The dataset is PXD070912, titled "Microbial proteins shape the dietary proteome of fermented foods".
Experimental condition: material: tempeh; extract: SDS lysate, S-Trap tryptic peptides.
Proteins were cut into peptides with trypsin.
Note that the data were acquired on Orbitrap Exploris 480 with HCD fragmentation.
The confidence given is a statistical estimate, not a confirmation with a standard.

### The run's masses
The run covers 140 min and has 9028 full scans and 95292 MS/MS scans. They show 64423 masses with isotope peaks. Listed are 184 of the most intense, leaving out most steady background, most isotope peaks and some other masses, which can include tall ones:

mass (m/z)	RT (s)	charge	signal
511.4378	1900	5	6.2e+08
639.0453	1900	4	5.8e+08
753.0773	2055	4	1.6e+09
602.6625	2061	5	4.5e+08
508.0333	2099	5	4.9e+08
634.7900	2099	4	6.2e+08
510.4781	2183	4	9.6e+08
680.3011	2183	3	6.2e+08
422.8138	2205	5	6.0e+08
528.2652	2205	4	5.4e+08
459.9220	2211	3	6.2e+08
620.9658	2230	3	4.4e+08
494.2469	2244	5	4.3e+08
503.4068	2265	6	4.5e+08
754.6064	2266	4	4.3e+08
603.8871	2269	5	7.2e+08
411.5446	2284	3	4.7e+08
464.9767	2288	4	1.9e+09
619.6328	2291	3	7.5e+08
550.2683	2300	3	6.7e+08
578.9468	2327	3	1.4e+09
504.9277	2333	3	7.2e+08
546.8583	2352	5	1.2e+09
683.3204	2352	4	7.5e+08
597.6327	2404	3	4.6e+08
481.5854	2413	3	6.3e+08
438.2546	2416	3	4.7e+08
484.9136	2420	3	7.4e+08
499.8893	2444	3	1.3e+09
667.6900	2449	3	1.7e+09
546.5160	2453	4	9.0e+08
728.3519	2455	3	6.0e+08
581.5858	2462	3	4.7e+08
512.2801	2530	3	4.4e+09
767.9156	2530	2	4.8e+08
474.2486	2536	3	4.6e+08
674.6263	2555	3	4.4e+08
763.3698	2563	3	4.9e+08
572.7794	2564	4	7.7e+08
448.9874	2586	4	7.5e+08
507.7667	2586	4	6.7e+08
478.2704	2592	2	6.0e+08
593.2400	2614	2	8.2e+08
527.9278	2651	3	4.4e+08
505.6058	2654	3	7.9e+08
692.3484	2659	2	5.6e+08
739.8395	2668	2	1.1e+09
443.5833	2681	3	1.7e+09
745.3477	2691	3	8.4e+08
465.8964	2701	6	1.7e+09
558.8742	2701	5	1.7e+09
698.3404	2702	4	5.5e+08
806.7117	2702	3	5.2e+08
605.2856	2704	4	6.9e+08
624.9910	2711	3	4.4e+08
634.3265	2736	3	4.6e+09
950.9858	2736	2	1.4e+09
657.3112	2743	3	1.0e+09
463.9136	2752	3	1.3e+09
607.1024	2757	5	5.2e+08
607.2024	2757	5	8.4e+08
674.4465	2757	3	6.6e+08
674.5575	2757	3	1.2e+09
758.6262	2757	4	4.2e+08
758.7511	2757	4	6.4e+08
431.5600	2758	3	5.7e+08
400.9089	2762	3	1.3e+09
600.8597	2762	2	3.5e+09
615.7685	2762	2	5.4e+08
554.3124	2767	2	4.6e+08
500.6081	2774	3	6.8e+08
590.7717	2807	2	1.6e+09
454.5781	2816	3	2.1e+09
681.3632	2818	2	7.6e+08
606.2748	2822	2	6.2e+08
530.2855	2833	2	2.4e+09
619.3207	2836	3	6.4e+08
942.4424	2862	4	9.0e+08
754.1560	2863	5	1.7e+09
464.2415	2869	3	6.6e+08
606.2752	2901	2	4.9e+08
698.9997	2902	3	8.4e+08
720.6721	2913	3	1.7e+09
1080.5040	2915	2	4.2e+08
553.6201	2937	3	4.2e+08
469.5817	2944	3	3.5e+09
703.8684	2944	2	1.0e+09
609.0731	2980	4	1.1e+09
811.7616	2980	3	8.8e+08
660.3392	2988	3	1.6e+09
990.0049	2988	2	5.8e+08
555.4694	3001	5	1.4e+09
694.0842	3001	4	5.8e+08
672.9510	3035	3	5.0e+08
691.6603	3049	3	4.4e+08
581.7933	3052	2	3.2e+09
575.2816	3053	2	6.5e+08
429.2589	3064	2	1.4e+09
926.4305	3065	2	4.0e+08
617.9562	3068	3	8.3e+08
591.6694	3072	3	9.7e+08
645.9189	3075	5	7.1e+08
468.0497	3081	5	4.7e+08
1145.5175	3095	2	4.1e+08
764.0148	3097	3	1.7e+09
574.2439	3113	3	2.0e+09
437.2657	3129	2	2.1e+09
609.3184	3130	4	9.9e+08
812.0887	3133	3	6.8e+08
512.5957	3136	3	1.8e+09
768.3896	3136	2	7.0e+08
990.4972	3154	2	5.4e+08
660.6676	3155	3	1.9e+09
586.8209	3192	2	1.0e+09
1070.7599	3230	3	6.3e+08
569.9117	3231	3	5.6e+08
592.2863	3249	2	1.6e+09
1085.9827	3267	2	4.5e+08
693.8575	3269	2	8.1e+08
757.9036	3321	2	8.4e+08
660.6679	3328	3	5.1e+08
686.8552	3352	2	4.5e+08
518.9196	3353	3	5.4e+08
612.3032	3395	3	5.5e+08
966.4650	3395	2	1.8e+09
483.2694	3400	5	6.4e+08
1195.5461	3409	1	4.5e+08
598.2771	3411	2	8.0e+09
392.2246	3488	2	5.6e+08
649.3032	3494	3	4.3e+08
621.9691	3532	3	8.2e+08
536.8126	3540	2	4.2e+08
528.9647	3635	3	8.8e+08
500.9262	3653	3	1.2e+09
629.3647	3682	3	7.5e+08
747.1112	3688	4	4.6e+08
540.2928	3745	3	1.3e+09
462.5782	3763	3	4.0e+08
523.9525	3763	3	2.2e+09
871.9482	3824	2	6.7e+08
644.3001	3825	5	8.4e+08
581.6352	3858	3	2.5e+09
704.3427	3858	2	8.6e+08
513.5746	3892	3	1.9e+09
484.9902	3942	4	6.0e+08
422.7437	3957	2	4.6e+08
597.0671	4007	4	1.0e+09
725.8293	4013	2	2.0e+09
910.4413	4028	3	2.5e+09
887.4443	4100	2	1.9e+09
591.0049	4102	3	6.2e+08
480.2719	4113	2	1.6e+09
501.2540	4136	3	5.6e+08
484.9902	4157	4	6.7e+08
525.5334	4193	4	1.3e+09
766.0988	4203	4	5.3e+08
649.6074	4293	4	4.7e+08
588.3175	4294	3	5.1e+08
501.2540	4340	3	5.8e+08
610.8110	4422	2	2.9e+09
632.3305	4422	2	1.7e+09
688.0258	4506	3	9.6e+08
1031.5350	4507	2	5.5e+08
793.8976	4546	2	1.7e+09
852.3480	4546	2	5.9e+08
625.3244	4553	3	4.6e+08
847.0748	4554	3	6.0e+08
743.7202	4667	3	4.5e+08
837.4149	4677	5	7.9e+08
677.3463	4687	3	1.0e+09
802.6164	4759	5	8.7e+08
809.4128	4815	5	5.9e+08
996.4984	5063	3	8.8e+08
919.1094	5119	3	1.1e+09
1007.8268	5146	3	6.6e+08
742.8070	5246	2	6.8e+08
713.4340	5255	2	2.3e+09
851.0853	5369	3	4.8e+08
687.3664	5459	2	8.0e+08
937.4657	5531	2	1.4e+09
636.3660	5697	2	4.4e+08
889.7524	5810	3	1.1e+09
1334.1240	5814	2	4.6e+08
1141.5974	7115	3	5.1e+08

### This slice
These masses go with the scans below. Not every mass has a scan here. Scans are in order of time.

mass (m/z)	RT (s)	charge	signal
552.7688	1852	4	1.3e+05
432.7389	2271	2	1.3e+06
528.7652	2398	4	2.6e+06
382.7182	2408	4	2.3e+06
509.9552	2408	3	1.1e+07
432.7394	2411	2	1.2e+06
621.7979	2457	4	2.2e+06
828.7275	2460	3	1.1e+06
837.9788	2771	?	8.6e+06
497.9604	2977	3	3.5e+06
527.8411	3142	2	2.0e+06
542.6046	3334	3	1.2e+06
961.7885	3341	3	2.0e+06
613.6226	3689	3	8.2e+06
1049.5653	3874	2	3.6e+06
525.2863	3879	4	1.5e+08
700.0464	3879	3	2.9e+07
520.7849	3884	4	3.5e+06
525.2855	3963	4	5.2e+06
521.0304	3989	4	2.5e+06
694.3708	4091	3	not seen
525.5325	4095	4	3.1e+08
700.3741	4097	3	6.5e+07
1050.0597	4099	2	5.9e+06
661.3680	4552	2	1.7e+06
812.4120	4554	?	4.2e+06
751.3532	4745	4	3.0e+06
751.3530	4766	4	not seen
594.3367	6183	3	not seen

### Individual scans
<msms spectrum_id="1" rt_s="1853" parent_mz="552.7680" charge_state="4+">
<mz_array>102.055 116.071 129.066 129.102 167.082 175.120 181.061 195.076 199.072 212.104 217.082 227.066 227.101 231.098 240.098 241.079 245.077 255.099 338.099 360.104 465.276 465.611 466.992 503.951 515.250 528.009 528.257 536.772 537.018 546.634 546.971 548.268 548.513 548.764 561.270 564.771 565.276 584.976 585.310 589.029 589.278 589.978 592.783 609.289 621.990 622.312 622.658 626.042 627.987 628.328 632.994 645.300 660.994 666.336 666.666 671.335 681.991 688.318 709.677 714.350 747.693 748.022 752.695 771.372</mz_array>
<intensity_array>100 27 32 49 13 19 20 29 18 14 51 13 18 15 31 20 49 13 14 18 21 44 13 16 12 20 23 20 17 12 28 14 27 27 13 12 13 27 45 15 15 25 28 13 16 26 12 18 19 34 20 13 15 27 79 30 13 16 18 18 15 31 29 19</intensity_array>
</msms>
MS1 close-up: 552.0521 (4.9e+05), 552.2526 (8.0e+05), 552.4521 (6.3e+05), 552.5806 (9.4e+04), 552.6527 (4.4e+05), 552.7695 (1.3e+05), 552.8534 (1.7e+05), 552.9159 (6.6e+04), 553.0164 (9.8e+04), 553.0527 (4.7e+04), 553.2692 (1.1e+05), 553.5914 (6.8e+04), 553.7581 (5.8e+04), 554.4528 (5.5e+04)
Peptide: KQQLGSEGYHEM[+15.9949]GTKGGQTR [60%]
Matched peaks: {"y1": 175.12, "y11 2+": 609.29, "b10 2+": 564.77, "precursor-H2O 4+": 548.27, "precursor-NH3 4+": 548.51, "Imm-E": 102.06, "precursor-NH3 4+ isotope": 548.76, "b10 2+ isotope": 565.28}

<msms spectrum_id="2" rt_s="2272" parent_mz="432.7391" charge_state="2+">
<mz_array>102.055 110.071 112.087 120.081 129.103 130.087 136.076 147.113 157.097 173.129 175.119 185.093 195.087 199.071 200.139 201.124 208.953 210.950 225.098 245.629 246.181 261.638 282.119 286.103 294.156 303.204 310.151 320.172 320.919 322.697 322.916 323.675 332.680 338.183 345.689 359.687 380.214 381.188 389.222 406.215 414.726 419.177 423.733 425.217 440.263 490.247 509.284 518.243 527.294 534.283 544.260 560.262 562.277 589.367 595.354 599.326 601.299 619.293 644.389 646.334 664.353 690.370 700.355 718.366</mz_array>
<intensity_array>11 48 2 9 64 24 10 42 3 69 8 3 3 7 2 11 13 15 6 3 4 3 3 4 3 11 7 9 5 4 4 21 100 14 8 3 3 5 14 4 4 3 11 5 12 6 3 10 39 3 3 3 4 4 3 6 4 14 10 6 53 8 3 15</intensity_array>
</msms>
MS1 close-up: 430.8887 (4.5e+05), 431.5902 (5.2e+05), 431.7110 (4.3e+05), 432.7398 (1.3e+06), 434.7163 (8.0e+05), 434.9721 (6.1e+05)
Peptide: SLHSHGVK [99%]
Matched peaks: {"y1": 147.11, "y2": 246.18, "y3": 303.20, "y4": 440.26, "y5": 527.29, "y6": 664.35, "y6 2+": 332.68, "y7 2+": 389.22, "b2": 201.12, "b3": 338.18, "b4": 425.22, "b5": 562.28, "b6": 619.29, "b6 2+": 310.15, "b7": 718.37, "b7 2+": 359.69, "y1-H2O": 129.10, "y1-NH3": 130.09, "y5-H2O": 509.28, "y6-H2O 2+": 323.68, "y7-H2O 2+": 380.21, "b3-H2O": 320.17, "b5-H2O": 544.26, "b7-H2O": 700.36, "a2": 173.13, "a5": 534.28, "a7": 690.37, "precursor-H2O 2+": 423.73, "int(GV)": 157.10, "int(HG)": 195.09, "int(HS)": 225.10, "int(SHG)": 282.12, "int(HGV)": 294.16, "int(SHGV)": 381.19, "int(HSHG)": 419.18, "Imm-H": 110.07}

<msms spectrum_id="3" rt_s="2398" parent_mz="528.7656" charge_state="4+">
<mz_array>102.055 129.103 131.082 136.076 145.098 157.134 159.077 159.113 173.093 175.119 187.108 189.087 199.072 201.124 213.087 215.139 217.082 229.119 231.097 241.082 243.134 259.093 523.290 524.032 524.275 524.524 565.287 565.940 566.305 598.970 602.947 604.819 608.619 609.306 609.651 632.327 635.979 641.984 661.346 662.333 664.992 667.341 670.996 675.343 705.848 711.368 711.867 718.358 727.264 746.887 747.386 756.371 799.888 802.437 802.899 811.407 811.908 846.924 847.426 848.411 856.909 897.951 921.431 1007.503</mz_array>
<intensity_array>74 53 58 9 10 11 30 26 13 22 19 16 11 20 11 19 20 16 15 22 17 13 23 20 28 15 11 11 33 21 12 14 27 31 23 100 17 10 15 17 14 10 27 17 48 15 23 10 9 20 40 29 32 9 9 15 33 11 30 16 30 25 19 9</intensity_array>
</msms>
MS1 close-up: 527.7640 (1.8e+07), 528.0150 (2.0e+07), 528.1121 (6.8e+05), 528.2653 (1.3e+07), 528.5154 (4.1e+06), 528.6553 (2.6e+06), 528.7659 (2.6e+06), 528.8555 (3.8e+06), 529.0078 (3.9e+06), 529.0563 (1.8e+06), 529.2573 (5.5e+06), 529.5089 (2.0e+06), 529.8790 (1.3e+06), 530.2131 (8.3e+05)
Peptide: SAIELSTSDYDKEKLQER [99%]
Matched peaks: {"y1": 175.12, "y6": 802.44, "y8 2+": 523.29, "y9 2+": 604.82, "y10 2+": 662.33, "y11 2+": 705.85, "y12 2+": 756.37, "y13 2+": 799.89, "b2": 159.08, "y14-H2O 2+": 847.43, "a2": 131.08, "Imm-E": 102.06, "Imm-Y": 136.08}

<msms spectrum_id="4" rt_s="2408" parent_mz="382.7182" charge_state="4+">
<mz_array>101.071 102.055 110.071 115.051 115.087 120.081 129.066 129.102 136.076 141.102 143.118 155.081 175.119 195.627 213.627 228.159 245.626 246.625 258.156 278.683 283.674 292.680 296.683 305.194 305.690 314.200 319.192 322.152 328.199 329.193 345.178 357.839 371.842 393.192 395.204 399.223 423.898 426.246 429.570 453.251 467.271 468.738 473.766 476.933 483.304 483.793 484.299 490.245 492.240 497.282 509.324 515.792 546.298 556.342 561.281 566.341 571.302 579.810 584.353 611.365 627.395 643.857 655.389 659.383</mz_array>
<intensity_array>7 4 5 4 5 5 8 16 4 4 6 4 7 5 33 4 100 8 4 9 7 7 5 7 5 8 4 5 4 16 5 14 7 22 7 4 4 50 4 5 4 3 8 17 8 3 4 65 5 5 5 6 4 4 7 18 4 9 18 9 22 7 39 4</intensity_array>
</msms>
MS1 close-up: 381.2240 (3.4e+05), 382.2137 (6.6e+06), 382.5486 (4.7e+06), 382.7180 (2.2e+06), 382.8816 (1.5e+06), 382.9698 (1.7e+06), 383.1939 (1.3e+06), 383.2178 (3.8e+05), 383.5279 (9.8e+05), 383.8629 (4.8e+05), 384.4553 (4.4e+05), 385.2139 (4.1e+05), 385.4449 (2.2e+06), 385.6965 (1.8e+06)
Peptide: VAAKELEQLNREK [90%]
Matched peaks: {"y4": 546.30, "y5": 659.38, "y9 2+": 579.81, "y10 2+": 643.86, "y10 3+": 429.57, "y11 3+": 453.25, "y12 3+": 476.93, "y1-H2O": 129.10, "y9-NH3 2+": 571.30, "a2": 143.12, "Imm-Q": 101.07, "Imm-E": 102.06}
Further peaks fit a co-eluting peptide: GGLRVTAPAM[+15.9949]R, 3+, precursor 382.21. Ions: b2 115.05, y1 175.12, y2 322.15, y3 393.19, b5 483.30, y4 490.25, y5 561.28, b6 584.35, b7 655.39

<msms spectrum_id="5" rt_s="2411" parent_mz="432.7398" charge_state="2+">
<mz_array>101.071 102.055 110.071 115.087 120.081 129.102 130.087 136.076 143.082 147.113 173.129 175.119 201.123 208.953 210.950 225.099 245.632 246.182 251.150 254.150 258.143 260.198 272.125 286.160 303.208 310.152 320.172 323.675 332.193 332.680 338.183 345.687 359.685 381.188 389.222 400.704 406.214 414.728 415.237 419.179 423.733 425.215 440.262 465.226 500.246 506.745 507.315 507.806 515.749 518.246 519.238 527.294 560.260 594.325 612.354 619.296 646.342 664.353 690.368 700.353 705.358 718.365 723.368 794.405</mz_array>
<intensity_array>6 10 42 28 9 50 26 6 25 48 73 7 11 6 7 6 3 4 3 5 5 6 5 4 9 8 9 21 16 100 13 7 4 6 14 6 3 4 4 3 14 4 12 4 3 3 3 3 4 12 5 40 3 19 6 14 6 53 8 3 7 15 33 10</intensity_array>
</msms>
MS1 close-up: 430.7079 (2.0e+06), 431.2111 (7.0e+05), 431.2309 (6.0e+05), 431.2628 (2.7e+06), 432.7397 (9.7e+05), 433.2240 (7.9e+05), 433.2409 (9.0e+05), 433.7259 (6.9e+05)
Same precursor as scan 2, but 2 min later. The peaks in common include scan 2's b7 2+, y1, y2, y4, y5, y6, y6 2+ and y7 2+.
Peptide: SLHSHGVK [99%]
Matched peaks: {"y1": 147.11, "y2": 246.18, "y4": 440.26, "y5": 527.29, "y6": 664.35, "y6 2+": 332.68, "y7 2+": 389.22, "b2": 201.12, "b3": 338.18, "b4": 425.22, "b6": 619.30, "b6 2+": 310.15, "b7": 718.37, "b7 2+": 359.69, "y1-H2O": 129.10, "y1-NH3": 130.09, "y6-H2O": 646.34, "y6-H2O 2+": 323.68, "b3-H2O": 320.17, "b7-H2O": 700.35, "a2": 173.13, "a7": 690.37, "precursor-H2O 2+": 423.73, "int(HS)": 225.10, "int(LH)": 251.15, "int(SHGV)": 381.19, "int(HSHG)": 419.18, "Imm-H": 110.07}

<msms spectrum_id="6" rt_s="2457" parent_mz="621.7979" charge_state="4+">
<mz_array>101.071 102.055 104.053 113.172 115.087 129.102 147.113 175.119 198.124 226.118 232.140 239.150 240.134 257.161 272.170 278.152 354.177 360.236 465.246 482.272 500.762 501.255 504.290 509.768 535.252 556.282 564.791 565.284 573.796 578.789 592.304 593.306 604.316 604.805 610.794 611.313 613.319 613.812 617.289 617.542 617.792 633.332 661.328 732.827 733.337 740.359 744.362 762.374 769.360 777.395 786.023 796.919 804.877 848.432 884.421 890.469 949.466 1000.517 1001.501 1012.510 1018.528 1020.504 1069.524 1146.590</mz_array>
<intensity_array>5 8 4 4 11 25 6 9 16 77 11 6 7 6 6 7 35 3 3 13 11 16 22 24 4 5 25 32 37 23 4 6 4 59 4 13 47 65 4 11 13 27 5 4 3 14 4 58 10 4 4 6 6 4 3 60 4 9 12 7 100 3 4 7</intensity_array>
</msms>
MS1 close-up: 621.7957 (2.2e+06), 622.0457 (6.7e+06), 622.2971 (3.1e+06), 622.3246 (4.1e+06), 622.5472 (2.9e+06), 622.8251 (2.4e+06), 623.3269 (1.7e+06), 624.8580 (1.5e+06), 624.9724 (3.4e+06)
Peptide: KEETKEMASETAEATANKAGEMK [90%]
Matched peaks: {"y1": 147.11, "y2": 278.15, "y5": 535.25, "y7": 777.40, "y8": 848.43, "y9": 949.47, "y10": 1020.50, "y12 2+": 610.79, "y13 2+": 661.33, "y15 2+": 769.36, "y16 2+": 804.88, "y22 3+": 786.02, "b13 2+": 732.83, "y1-H2O": 129.10, "b2-H2O": 240.13, "precursor-H2O 4+": 617.29, "precursor-NH3 4+": 617.54, "Imm-E": 102.06, "Imm-M": 104.05, "precursor-NH3 4+ isotope": 617.79}

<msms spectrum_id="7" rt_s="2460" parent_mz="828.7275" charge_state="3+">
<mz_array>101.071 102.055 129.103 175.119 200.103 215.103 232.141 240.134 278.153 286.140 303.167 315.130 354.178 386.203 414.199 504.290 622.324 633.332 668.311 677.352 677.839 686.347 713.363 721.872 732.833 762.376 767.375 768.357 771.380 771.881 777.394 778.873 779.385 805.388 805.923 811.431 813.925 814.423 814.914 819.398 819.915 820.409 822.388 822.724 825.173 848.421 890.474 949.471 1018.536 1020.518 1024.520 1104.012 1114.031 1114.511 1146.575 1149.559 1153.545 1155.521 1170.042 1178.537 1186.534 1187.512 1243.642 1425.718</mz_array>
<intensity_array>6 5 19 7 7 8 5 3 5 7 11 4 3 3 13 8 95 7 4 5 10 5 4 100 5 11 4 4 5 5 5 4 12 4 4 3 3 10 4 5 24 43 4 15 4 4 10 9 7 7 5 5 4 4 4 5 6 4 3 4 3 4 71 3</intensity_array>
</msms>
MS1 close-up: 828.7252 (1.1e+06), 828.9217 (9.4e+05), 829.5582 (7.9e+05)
Same neutral mass as scan 6, in a different charge state and at about the same time. The peaks in common include that scan's b13 2+, y2, y7, y8, y9 and y10.
Peptide: KEETKEMASETAEATANKAGEMK [90%]
Matched peaks: {"y2": 278.15, "y7": 777.39, "y8": 848.42, "y9": 949.47, "y10": 1020.52, "y11": 1149.56, "y21 2+": 1114.03, "y22 2+": 1178.54, "b12 2+": 668.31, "b13 2+": 732.83, "b14 2+": 768.36, "b21 2+": 1104.01, "y1-H2O": 129.10, "b2-H2O": 240.13, "precursor-H2O 3+": 822.72, "Imm-E": 102.06}

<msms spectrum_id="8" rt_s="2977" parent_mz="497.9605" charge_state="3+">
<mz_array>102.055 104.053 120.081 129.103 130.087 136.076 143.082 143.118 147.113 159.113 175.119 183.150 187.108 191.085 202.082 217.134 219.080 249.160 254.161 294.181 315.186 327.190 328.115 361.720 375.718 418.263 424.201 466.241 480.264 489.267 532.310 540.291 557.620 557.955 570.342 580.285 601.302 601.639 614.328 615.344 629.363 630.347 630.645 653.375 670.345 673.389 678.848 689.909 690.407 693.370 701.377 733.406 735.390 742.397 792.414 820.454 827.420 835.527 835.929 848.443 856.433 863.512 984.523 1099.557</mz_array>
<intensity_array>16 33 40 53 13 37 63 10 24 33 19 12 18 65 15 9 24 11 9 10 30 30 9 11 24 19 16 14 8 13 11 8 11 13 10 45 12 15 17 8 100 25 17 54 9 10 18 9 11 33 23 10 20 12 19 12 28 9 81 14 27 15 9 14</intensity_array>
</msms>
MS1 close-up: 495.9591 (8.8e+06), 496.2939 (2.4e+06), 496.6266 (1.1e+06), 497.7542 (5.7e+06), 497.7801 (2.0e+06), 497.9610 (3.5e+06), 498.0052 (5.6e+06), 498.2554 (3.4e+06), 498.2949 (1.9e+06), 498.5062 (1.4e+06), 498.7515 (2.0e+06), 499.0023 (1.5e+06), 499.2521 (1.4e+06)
Peptide: ITRQPGPIPGLNTK [90%]
Matched peaks: {"y1": 147.11, "y5": 532.31, "y6": 629.36, "y6 2+": 315.19, "b6": 653.38, "b6 2+": 327.19, "b7 2+": 375.72, "b8": 863.51, "b13 2+": 673.39, "y1-H2O": 129.10, "y1-NH3": 130.09, "b7-NH3": 733.41}

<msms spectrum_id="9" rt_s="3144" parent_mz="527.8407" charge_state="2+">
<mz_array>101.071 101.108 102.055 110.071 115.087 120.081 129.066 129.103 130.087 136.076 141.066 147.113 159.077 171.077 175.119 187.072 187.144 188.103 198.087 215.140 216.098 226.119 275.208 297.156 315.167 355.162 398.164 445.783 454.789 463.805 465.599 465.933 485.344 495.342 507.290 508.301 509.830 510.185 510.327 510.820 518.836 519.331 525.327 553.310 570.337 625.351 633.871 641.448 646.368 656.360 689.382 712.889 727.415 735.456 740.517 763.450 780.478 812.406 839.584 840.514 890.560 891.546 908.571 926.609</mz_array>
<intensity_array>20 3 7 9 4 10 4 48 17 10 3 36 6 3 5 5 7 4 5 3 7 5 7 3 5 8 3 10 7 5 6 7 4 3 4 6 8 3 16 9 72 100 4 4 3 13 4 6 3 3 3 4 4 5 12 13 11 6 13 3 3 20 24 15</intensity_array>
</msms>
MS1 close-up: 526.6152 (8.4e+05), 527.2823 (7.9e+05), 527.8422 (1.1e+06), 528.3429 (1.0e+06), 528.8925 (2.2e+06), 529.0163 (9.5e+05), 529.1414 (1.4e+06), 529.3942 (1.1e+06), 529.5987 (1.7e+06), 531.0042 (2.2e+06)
Peptide: QSVVRPIKK [99%]
Matched peaks: {"y1": 147.11, "y2": 275.21, "y4": 485.34, "y5": 641.45, "y6": 740.52, "y7": 839.58, "y8": 926.61, "b2": 216.10, "b3": 315.17, "b5": 570.34, "b7": 780.48, "b8": 908.57, "b8 2+": 454.79, "y1-H2O": 129.10, "y1-NH3": 130.09, "b2-H2O": 198.09, "b3-H2O": 297.16, "b5-NH3": 553.31, "b7-NH3": 763.45, "b8-H2O": 890.56, "b8-NH3": 891.55, "b8-H2O 2+": 445.78, "a1": 101.07, "a2": 188.10, "precursor-H2O 2+": 518.84, "precursor-NH3 2+": 519.33, "int(RPIK)": 495.34, "Imm-K": 101.11}

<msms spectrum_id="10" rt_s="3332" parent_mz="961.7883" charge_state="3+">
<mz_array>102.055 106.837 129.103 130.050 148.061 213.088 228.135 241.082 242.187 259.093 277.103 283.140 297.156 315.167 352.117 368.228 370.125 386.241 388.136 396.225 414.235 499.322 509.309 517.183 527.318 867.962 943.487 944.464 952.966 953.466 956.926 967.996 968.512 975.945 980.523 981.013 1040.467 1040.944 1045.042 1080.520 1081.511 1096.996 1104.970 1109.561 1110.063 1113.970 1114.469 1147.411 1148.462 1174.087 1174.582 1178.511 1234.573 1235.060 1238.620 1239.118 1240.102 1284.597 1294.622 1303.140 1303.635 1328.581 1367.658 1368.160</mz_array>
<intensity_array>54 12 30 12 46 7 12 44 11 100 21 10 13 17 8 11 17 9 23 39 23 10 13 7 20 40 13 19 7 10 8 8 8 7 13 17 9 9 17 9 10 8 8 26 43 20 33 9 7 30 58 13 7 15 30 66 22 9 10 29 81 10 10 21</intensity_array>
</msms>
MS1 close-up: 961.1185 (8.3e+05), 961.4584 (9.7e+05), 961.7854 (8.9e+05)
Peptide: EM[+15.9949]RKQIEEPHLFTC[+57.0215]SC[+57.0215]SSGNDVLK at M+2 [60%]
Matched peaks: {"y17 2+": 975.95, "y18 2+": 1040.47, "y22 2+": 1303.14, "b10": 1294.62, "y1-H2O": 129.10, "y2-H2O": 242.19, "y23-H2O 2+": 1367.66, "b2-CH4SO": 213.09, "a1": 102.06, "y22 2+ isotope": 1303.64, "y23-H2O 2+ isotope": 1368.16}

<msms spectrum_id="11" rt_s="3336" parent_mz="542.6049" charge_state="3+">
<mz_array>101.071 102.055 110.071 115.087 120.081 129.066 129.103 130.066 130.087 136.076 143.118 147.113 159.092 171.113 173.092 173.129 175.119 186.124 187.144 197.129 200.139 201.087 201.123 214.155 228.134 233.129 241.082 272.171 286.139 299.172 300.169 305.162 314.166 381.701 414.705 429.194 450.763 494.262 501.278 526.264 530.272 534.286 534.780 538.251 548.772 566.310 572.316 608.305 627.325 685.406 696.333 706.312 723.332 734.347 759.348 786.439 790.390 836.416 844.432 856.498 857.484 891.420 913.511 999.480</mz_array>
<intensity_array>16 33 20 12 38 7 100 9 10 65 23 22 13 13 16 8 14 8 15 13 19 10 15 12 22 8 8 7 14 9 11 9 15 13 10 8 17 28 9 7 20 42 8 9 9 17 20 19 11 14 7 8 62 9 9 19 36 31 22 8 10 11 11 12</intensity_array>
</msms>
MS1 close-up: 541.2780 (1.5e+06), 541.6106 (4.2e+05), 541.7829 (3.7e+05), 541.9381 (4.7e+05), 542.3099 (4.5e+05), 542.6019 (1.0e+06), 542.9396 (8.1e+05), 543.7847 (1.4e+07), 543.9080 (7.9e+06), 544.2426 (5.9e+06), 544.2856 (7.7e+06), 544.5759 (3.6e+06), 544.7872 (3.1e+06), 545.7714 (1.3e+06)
Peptide: GKWSAPYIDNPSYK [99%]
Matched peaks: {"y1": 147.11, "y4": 494.26, "y5": 608.31, "y6": 723.33, "y7": 836.42, "y8": 999.48, "y9 2+": 548.77, "b2": 186.12, "b5": 530.27, "b6": 627.33, "b6 2+": 314.17, "b7": 790.39, "y1-H2O": 129.10, "y1-NH3": 130.09, "y6-NH3": 706.31, "b6-H2O 2+": 305.16, "Imm-Y": 136.08, "Imm-W": 159.09}

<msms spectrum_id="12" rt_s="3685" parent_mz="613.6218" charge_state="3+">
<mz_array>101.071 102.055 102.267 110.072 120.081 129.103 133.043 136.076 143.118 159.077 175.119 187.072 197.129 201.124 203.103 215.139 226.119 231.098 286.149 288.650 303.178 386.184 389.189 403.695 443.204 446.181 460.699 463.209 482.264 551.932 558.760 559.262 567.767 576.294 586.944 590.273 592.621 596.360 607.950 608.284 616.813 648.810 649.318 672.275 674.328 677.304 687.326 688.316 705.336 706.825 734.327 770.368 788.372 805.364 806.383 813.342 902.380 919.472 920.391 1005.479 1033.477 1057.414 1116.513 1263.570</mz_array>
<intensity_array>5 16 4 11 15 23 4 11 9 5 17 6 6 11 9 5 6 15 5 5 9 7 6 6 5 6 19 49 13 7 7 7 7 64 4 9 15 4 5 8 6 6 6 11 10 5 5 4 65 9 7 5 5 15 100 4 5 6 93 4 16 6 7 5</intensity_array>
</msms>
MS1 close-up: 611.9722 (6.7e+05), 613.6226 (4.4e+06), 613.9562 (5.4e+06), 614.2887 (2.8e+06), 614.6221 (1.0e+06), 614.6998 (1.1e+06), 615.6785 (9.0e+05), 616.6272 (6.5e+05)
Peptide: FTHGFSGADITEIC[+57.0215]QR [99%]
Matched peaks: {"y1": 175.12, "y2": 303.18, "y3": 463.21, "y4": 576.29, "y4 2+": 288.65, "y5": 705.34, "y6": 806.38, "y6 2+": 403.70, "y7": 919.47, "b3": 386.18, "b4": 443.20, "b5": 590.27, "b6": 677.30, "b7": 734.33, "b8": 805.36, "b9": 920.39, "b9 2+": 460.70, "b10": 1033.48, "b11 2+": 567.77, "b12": 1263.57, "y2-NH3": 286.15, "y3-NH3": 446.18, "y4-NH3": 559.26, "y5-H2O": 687.33, "y5-NH3": 688.32, "y6-H2O": 788.37, "b9-H2O": 902.38, "b11-H2O": 1116.51, "b11-H2O 2+": 558.76, "a10": 1005.48, "precursor-NH3 3+": 607.95, "int(AD-CO)": 159.08, "int(AD)": 187.07, "int(IT-H2O)": 197.13, "int(TE-CO)": 203.10, "int(IT)": 215.14, "int(TE)": 231.10, "Imm-Q": 101.07, "Imm-E": 102.06, "Imm-H": 110.07, "Imm-F": 120.08, "Imm-C(cam)": 133.04, "precursor-NH3 3+ isotope": 608.28}

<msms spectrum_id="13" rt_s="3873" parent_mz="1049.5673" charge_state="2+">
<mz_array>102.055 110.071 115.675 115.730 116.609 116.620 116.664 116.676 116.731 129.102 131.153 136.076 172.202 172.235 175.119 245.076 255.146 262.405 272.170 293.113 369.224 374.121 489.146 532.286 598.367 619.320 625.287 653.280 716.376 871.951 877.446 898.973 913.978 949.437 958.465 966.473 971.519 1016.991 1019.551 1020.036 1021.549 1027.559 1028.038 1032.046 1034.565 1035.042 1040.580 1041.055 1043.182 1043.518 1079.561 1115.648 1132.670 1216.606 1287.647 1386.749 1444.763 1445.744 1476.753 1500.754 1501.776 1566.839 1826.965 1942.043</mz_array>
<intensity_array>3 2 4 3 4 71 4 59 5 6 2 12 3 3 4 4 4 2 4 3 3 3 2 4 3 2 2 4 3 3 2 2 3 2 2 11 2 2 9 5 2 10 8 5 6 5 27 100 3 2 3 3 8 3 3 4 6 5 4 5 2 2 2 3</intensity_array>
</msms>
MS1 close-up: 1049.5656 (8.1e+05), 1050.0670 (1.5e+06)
Peptide: LTLNRNGLHLPSYSPYPR [90%]
Matched peaks: {"y1": 175.12, "y2": 272.17, "y4": 532.29, "y5": 619.32, "y8": 966.47, "y9": 1079.56, "y10": 1216.61, "y13": 1500.75, "b5": 598.37, "b10": 1132.67, "b14": 1566.84, "b16": 1826.97, "b16 2+": 913.98, "y2-NH3": 255.15, "y8-NH3": 949.44, "y15-NH3 2+": 877.45, "b10-NH3": 1115.65, "precursor-NH3 2+": 1041.06, "Imm-H": 110.07, "Imm-Y": 136.08}

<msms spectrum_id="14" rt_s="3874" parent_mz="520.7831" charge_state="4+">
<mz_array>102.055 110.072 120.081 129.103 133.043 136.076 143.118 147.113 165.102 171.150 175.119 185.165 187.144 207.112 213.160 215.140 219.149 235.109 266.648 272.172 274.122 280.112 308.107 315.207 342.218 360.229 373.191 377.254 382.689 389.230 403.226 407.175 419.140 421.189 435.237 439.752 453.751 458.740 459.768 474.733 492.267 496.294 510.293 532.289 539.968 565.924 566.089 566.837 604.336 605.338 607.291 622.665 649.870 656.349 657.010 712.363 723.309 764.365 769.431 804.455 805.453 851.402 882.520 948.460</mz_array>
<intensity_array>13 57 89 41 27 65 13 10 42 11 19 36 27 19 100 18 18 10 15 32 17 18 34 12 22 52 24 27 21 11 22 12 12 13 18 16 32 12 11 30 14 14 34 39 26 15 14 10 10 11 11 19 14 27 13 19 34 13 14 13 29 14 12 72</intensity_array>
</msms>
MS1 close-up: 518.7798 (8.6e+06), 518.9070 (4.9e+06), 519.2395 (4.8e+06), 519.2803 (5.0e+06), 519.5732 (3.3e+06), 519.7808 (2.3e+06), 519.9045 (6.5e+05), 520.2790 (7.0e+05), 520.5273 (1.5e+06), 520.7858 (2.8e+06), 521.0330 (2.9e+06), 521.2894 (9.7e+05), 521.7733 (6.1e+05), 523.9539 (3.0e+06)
Against scan 13, the neutral mass is about 18.02 Da lighter. Shared peaks include scan 13's y1, y2 and y4. Shifted by that mass: scan 13's y8 to 948.46.
Peptide: LTLNRNGLHLPSYS[-18.0106]PYPR [55%]; LTLNRNGLHLPS[-18.0106]YSPYPR [30%]
Matched peaks, assuming the first: {"y1": 175.12, "y2": 272.17, "y3": 435.24, "y4": 532.29, "y4 2+": 266.65, "y6": 764.37, "y6 2+": 382.69, "y7": 851.40, "y8": 948.46, "y8 2+": 474.73, "y11 2+": 656.35, "y16 3+": 622.67, "b2": 215.14, "b7": 769.43, "b8": 882.52, "b9 2+": 510.29, "b10 2+": 566.84, "b12-H2O 2+": 649.87, "a2": 187.14, "Imm-H": 110.07, "Imm-Y": 136.08}

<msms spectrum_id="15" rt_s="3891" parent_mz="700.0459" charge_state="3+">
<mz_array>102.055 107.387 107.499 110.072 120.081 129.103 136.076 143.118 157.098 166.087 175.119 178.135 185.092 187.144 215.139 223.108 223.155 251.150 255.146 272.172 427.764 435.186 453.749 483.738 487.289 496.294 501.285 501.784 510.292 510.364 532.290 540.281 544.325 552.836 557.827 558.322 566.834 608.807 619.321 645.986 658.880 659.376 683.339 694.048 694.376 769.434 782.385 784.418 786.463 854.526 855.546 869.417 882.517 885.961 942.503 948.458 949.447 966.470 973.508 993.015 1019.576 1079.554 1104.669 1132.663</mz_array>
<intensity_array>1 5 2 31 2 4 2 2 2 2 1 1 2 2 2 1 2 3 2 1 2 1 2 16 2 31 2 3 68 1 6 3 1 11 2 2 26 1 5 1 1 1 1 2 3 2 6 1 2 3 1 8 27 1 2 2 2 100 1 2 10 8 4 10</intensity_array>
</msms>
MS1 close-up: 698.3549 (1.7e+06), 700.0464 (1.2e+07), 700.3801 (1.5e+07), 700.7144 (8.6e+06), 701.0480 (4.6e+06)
The same neutral mass as scan 13, in a different charge state and at about the same time. The peaks in common include that scan's b10, y1, y2, y4, y5, y8 and y9.
Peptide: LTLNRNGLHLPSYSPYPR [99%]
Matched peaks: {"y1": 175.12, "y2": 272.17, "y4": 532.29, "y5": 619.32, "y6": 782.39, "y7": 869.42, "y8": 966.47, "y8 2+": 483.74, "y9": 1079.55, "y9 2+": 540.28, "y10 2+": 608.81, "y15 2+": 885.96, "y16 2+": 942.50, "y17 2+": 993.02, "b2": 215.14, "b7": 769.43, "b8": 882.52, "b9": 1019.58, "b9 2+": 510.29, "b10": 1132.66, "b10 2+": 566.83, "b12 2+": 658.88, "y2-NH3": 255.15, "y8-H2O": 948.46, "y8-NH3": 949.45, "b9-H2O 2+": 501.29, "b9-NH3 2+": 501.78, "b10-H2O 2+": 557.83, "b10-NH3 2+": 558.32, "a2": 187.14, "a8": 854.53, "a10": 1104.67, "precursor-H2O 3+": 694.05, "precursor-NH3 3+": 694.38, "int(PS-CO)": 157.10, "int(PS)": 185.09, "int(LH-CO)": 223.16, "int(LH)": 251.15, "int(PSYS)": 435.19, "Imm-H": 110.07, "Imm-Y": 136.08, "b12 2+ isotope": 659.38}

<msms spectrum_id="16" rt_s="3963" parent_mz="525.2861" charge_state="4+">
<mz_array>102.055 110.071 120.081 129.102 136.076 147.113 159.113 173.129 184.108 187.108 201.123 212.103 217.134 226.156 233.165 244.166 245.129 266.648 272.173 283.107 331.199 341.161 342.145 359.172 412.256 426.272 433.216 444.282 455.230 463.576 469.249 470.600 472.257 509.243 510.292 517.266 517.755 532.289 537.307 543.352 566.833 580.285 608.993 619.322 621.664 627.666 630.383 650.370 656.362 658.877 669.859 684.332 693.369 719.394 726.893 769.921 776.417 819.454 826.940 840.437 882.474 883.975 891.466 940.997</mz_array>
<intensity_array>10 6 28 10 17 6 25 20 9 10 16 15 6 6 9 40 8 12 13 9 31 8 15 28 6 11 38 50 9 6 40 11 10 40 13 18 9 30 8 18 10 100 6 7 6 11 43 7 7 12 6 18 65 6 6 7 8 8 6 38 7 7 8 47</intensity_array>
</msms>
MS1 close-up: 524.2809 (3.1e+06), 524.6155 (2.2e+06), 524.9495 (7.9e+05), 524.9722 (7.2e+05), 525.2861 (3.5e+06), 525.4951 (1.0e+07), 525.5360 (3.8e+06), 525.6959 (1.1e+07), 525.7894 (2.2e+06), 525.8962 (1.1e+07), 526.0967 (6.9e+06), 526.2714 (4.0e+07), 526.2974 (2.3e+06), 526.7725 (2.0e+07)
The same neutral mass as scan 15, in a different charge state. Recurring here: that scan's b9 2+, b10 2+, b12 2+, y2, y4 and y5.
Peptide: LTLNRNGLHLPSYSPYPR [90%]
Matched peaks: {"y2": 272.17, "y4": 532.29, "y4 2+": 266.65, "y5": 619.32, "b9 2+": 510.29, "b10 2+": 566.83, "b12 2+": 658.88, "b12-NH3 2+": 650.37, "Imm-H": 110.07, "Imm-Y": 136.08}
Further peaks fit a co-eluting peptide: LRSPDDERKQIVTVEGGLSVISPK, 5+, precursor 525.50. Ions: y1 147.11, y2 244.17, y3 331.20, y4 444.28, y5 543.35, y6 630.38, b6 684.33

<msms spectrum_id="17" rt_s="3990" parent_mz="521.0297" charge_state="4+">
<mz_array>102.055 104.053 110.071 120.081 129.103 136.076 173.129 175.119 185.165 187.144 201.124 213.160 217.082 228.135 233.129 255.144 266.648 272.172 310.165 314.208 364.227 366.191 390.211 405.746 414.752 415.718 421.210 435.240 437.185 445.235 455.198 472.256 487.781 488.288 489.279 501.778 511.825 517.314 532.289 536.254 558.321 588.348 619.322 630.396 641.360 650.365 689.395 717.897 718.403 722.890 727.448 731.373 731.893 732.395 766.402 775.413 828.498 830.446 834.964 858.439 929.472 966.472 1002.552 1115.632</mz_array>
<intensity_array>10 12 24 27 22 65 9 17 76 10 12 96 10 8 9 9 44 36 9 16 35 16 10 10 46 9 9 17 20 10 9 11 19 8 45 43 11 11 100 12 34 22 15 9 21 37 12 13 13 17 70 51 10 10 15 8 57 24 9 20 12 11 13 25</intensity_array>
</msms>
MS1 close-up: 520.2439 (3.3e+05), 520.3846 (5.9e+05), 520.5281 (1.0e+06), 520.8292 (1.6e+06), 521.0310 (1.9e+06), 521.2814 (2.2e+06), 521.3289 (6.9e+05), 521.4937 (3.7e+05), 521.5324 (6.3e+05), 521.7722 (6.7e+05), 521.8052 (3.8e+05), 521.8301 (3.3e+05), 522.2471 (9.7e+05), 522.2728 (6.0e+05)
Peptide: LTLN[-17.0265]RNGLHLPSYSPYPR [20%]; LTLNRN[-17.0265]GLHLPSYSPYPR [20%]
Matched peaks, assuming the first: {"y1": 175.12, "y2": 272.17, "y3": 435.24, "y4": 532.29, "y4 2+": 266.65, "y5": 619.32, "y5 2+": 310.17, "y8": 966.47, "b9": 1002.55, "b9 2+": 501.78, "b10": 1115.63, "b10 2+": 558.32, "b12 2+": 650.37, "b13 2+": 731.89, "b14 2+": 775.41, "y2-NH3": 255.14, "b12-H2O 2+": 641.36, "b13-H2O 2+": 722.89, "b14-H2O 2+": 766.40, "a2": 187.14, "Imm-H": 110.07, "Imm-Y": 136.08, "b13 2+ isotope": 732.40}

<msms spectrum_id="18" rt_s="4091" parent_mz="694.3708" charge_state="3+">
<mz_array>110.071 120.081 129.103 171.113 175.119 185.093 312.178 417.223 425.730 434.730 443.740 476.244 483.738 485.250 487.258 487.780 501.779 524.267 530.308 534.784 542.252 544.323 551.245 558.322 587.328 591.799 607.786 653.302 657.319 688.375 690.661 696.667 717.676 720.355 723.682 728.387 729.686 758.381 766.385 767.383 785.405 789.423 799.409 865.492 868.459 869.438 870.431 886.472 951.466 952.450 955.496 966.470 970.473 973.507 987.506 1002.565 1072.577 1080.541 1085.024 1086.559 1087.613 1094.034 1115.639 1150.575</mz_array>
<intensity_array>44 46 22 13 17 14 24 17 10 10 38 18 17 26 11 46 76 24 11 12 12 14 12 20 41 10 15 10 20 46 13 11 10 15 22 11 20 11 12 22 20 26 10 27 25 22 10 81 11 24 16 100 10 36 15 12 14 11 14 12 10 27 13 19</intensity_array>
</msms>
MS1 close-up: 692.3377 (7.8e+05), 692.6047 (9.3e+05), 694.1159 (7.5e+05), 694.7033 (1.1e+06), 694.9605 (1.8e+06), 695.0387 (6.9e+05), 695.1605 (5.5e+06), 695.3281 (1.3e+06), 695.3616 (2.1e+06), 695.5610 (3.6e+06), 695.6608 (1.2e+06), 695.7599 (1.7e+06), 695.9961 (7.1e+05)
Peptide: LTLN[-17.0265]RNGLHLPSYSPYPR [20%]; LTLNRN[-17.0265]GLHLPSYSPYPR [20%]
Matched peaks, assuming the first: {"y1": 175.12, "y8": 966.47, "y8 2+": 483.74, "b8": 865.49, "b9 2+": 501.78, "b10": 1115.64, "b10 2+": 558.32, "y3-H2O": 417.22, "Imm-H": 110.07}

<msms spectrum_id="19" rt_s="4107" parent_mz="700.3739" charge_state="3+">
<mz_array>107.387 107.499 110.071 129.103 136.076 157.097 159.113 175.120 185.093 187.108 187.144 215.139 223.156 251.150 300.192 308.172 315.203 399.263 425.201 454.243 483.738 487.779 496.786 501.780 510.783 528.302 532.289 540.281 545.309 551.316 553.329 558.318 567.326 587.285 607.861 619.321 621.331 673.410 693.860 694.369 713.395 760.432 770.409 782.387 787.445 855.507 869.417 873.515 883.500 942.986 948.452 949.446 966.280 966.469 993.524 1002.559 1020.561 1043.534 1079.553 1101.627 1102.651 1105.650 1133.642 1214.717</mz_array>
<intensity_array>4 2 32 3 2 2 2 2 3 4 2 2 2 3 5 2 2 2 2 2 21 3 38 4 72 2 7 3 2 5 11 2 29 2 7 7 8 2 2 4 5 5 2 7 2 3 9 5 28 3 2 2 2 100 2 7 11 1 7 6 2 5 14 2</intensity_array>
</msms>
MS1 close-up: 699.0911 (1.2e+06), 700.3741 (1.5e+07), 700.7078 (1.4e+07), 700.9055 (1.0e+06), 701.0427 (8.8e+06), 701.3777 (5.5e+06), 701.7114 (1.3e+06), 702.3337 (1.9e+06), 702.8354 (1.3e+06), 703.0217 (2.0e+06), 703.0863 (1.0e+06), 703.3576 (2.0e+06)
Compared with scan 13, the neutral mass is about 0.98 Da heavier. Recurring here: that scan's y1, y4, y5, y8 and y9. Shifted by that mass: scan 13's b10 to 1133.64.
Peptide: LTLNRN[+0.9840]GLHLPSYSPYPR [95%]; LTLN[+0.9840]RNGLHLPSYSPYPR [5%]
Matched peaks, assuming the first: {"y1": 175.12, "y4": 532.29, "y5": 619.32, "y6": 782.39, "y7": 869.42, "y8": 966.47, "y8 2+": 483.74, "y9": 1079.55, "y9 2+": 540.28, "y12 2+": 693.86, "y16 2+": 942.99, "b2": 215.14, "b6": 713.40, "b8": 883.50, "b9": 1020.56, "b9 2+": 510.78, "b10": 1133.64, "b10 2+": 567.33, "y8-H2O": 948.45, "y8-NH3": 949.45, "b9-H2O 2+": 501.78, "b10-H2O 2+": 558.32, "a2": 187.14, "a8": 855.51, "a10": 1105.65, "precursor-H2O 3+": 694.37, "int(PS-CO)": 157.10, "int(PS)": 185.09, "int(LH-CO)": 223.16, "int(LH)": 251.15, "int(GLH)": 308.17, "Imm-H": 110.07, "Imm-Y": 136.08}

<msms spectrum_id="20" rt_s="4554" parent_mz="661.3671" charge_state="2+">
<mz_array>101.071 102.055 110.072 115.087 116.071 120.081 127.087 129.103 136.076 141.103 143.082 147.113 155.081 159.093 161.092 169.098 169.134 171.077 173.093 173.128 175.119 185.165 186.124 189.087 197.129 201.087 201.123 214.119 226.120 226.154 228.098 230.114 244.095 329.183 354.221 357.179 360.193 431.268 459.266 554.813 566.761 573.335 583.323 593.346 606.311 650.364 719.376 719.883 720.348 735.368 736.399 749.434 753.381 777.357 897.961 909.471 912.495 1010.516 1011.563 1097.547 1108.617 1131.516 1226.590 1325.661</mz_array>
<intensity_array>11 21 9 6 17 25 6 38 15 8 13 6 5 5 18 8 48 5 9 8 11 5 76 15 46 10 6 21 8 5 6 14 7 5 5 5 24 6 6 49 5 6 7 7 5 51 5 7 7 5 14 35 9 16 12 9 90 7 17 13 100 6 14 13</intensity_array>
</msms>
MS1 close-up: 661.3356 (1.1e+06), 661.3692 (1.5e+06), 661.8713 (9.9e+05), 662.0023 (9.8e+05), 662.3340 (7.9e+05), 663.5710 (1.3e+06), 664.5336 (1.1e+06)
Peptide: NVPVYVGGTFIR [99%]
Matched peaks: {"y1": 175.12, "y5": 593.35, "y6": 650.36, "y7": 749.43, "y8": 912.50, "y9": 1011.56, "y10": 1108.62, "y10 2+": 554.81, "b2": 214.12, "a2": 186.12, "int(VP-CO)": 169.13, "int(VP)": 197.13, "int(PVY)": 360.19, "Imm-F": 120.08, "Imm-Y": 136.08}
Further peaks fit a co-eluting peptide: STGADIIVESTGVFTDKDK, 3+, precursor 661.67. Ions: y1 147.11, b2 189.09, y5 606.31, y6 753.38, y8 909.47, y9 1010.52, y10 1097.55, y11 1226.59, y12 1325.66

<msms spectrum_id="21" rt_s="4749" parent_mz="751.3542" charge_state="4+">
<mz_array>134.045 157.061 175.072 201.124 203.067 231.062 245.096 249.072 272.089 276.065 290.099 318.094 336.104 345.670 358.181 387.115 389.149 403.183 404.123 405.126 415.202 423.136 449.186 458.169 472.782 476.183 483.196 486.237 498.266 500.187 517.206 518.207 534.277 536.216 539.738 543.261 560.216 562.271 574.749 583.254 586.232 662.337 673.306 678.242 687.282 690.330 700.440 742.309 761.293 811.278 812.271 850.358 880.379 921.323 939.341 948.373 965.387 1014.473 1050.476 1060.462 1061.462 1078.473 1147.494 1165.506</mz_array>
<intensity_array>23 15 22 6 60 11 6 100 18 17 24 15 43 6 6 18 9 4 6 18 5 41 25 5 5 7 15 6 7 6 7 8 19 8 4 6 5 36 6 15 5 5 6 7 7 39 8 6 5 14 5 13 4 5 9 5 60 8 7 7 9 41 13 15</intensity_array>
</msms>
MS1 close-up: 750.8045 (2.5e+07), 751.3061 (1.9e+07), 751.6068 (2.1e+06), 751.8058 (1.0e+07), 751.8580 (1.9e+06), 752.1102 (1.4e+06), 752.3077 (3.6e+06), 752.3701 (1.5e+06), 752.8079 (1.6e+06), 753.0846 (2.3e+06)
Peptide: GFGHKEEEDASEGITGDPDSPFTTIIPR [60%]
Matched peaks: {"y6": 700.44, "y8 2+": 472.78, "b13 2+": 687.28, "b17 2+": 880.38, "b21 2+": 1078.47, "b8-NH3 2+": 449.19}
Further peaks fit a co-eluting peptide: FGPM[+15.9949]IQC[+57.0215]DLSSDD, 2+, precursor 750.80. Ions: y1 134.05, y2 249.07, y3 336.10, y4 423.14, b5 562.27, b6 690.33, y7 811.28, b7 850.36, y8 939.34, b8 965.39, b10 1165.51

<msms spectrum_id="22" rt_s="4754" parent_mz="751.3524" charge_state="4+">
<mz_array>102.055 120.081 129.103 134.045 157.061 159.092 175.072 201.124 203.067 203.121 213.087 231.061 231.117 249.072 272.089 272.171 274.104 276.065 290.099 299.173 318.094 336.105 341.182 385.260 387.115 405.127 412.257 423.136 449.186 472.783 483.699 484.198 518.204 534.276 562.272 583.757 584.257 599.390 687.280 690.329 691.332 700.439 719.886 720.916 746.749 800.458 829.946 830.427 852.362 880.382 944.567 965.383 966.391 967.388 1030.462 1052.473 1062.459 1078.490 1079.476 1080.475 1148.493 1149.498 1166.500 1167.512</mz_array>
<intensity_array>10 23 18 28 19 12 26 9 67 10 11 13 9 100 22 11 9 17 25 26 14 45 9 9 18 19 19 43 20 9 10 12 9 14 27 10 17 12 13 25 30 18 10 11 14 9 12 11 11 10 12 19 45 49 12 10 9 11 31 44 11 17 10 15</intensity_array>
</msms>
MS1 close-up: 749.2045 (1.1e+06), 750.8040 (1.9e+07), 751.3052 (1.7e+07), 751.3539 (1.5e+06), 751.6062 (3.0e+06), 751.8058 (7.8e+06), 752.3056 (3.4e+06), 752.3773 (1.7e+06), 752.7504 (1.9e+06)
Peptide: GFGHKEEEDASEGITGDPDSPFTTIIPR [90%]
Matched peaks: {"y2": 272.17, "y3": 385.26, "y5": 599.39, "y6": 700.44, "y8": 944.57, "y8 2+": 472.78, "b13 2+": 687.28, "b17 2+": 880.38, "b8-NH3 2+": 449.19, "Imm-E": 102.06, "Imm-F": 120.08}
Further peaks fit a co-eluting peptide: FGPM[+15.9949]IQC[+57.0215]DLSSDD, 2+, precursor 750.80. Ions: y1 134.05, y2 249.07, y3 336.11, y4 423.14, b5 562.27, b6 690.33

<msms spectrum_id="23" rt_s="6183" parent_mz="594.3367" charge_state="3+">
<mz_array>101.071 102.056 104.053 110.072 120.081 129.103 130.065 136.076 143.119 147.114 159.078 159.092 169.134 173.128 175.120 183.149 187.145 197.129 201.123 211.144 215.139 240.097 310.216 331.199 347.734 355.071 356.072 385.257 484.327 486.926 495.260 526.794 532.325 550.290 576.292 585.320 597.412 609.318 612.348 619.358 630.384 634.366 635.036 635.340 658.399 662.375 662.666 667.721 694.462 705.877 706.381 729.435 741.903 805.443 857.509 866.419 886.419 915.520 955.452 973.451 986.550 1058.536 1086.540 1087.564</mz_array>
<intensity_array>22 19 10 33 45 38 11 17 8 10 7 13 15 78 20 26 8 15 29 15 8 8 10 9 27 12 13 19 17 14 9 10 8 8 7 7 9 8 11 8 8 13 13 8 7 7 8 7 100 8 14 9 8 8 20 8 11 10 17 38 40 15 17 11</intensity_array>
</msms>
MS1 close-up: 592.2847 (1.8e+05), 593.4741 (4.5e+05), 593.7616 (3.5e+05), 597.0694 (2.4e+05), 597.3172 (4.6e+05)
Peptide: LREWWDSIPIVPIR at M+1 [99%]
Matched peaks: {"y1": 175.12, "y3": 385.26, "y4": 484.33, "y5": 597.41, "y6": 694.46, "y6 2+": 347.73, "b4": 585.32, "b6": 886.42, "b7": 973.45, "b8": 1086.54, "b7-H2O": 955.45, "Imm-E": 102.06, "Imm-W": 159.09}

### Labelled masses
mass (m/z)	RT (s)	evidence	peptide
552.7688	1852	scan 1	KQQLGSEGYHEM[+15.9949]GTKGGQTR (uncertain)
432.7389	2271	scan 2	SLHSHGVK
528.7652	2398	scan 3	SAIELSTSDYDKEKLQER
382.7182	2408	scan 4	VAAKELEQLNREK
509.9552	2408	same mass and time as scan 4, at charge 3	VAAKELEQLNREK
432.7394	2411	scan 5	SLHSHGVK
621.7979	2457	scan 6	KEETKEMASETAEATANKAGEMK
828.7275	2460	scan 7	KEETKEMASETAEATANKAGEMK
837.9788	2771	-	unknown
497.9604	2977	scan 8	ITRQPGPIPGLNTK
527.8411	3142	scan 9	QSVVRPIKK
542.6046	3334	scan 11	GKWSAPYIDNPSYK
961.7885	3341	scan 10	EM[+15.9949]RKQIEEPHLFTC[+57.0215]SC[+57.0215]SSGNDVLK at M+2 (uncertain)
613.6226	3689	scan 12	FTHGFSGADITEIC[+57.0215]QR
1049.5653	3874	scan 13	LTLNRNGLHLPSYSPYPR
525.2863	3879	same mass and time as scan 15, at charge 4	LTLNRNGLHLPSYSPYPR
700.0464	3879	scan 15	LTLNRNGLHLPSYSPYPR
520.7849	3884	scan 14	LTLNRNGLHLPSYS[-18.0106]PYPR (site uncertain)
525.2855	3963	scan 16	LTLNRNGLHLPSYSPYPR
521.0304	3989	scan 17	LTLN[-17.0265]RNGLHLPSYSPYPR (only a guess)
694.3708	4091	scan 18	LTLN[-17.0265]RNGLHLPSYSPYPR (only a guess)
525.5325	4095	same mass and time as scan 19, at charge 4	LTLNRN[+0.9840]GLHLPSYSPYPR (site uncertain)
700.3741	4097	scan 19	LTLNRN[+0.9840]GLHLPSYSPYPR (site uncertain)
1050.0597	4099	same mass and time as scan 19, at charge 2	LTLNRN[+0.9840]GLHLPSYSPYPR (site uncertain)
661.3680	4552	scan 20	NVPVYVGGTFIR
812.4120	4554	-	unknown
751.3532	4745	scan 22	GFGHKEEEDASEGITGDPDSPFTTIIPR
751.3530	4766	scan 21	GFGHKEEEDASEGITGDPDSPFTTIIPR (uncertain)
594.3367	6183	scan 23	LREWWDSIPIVPIR at M+1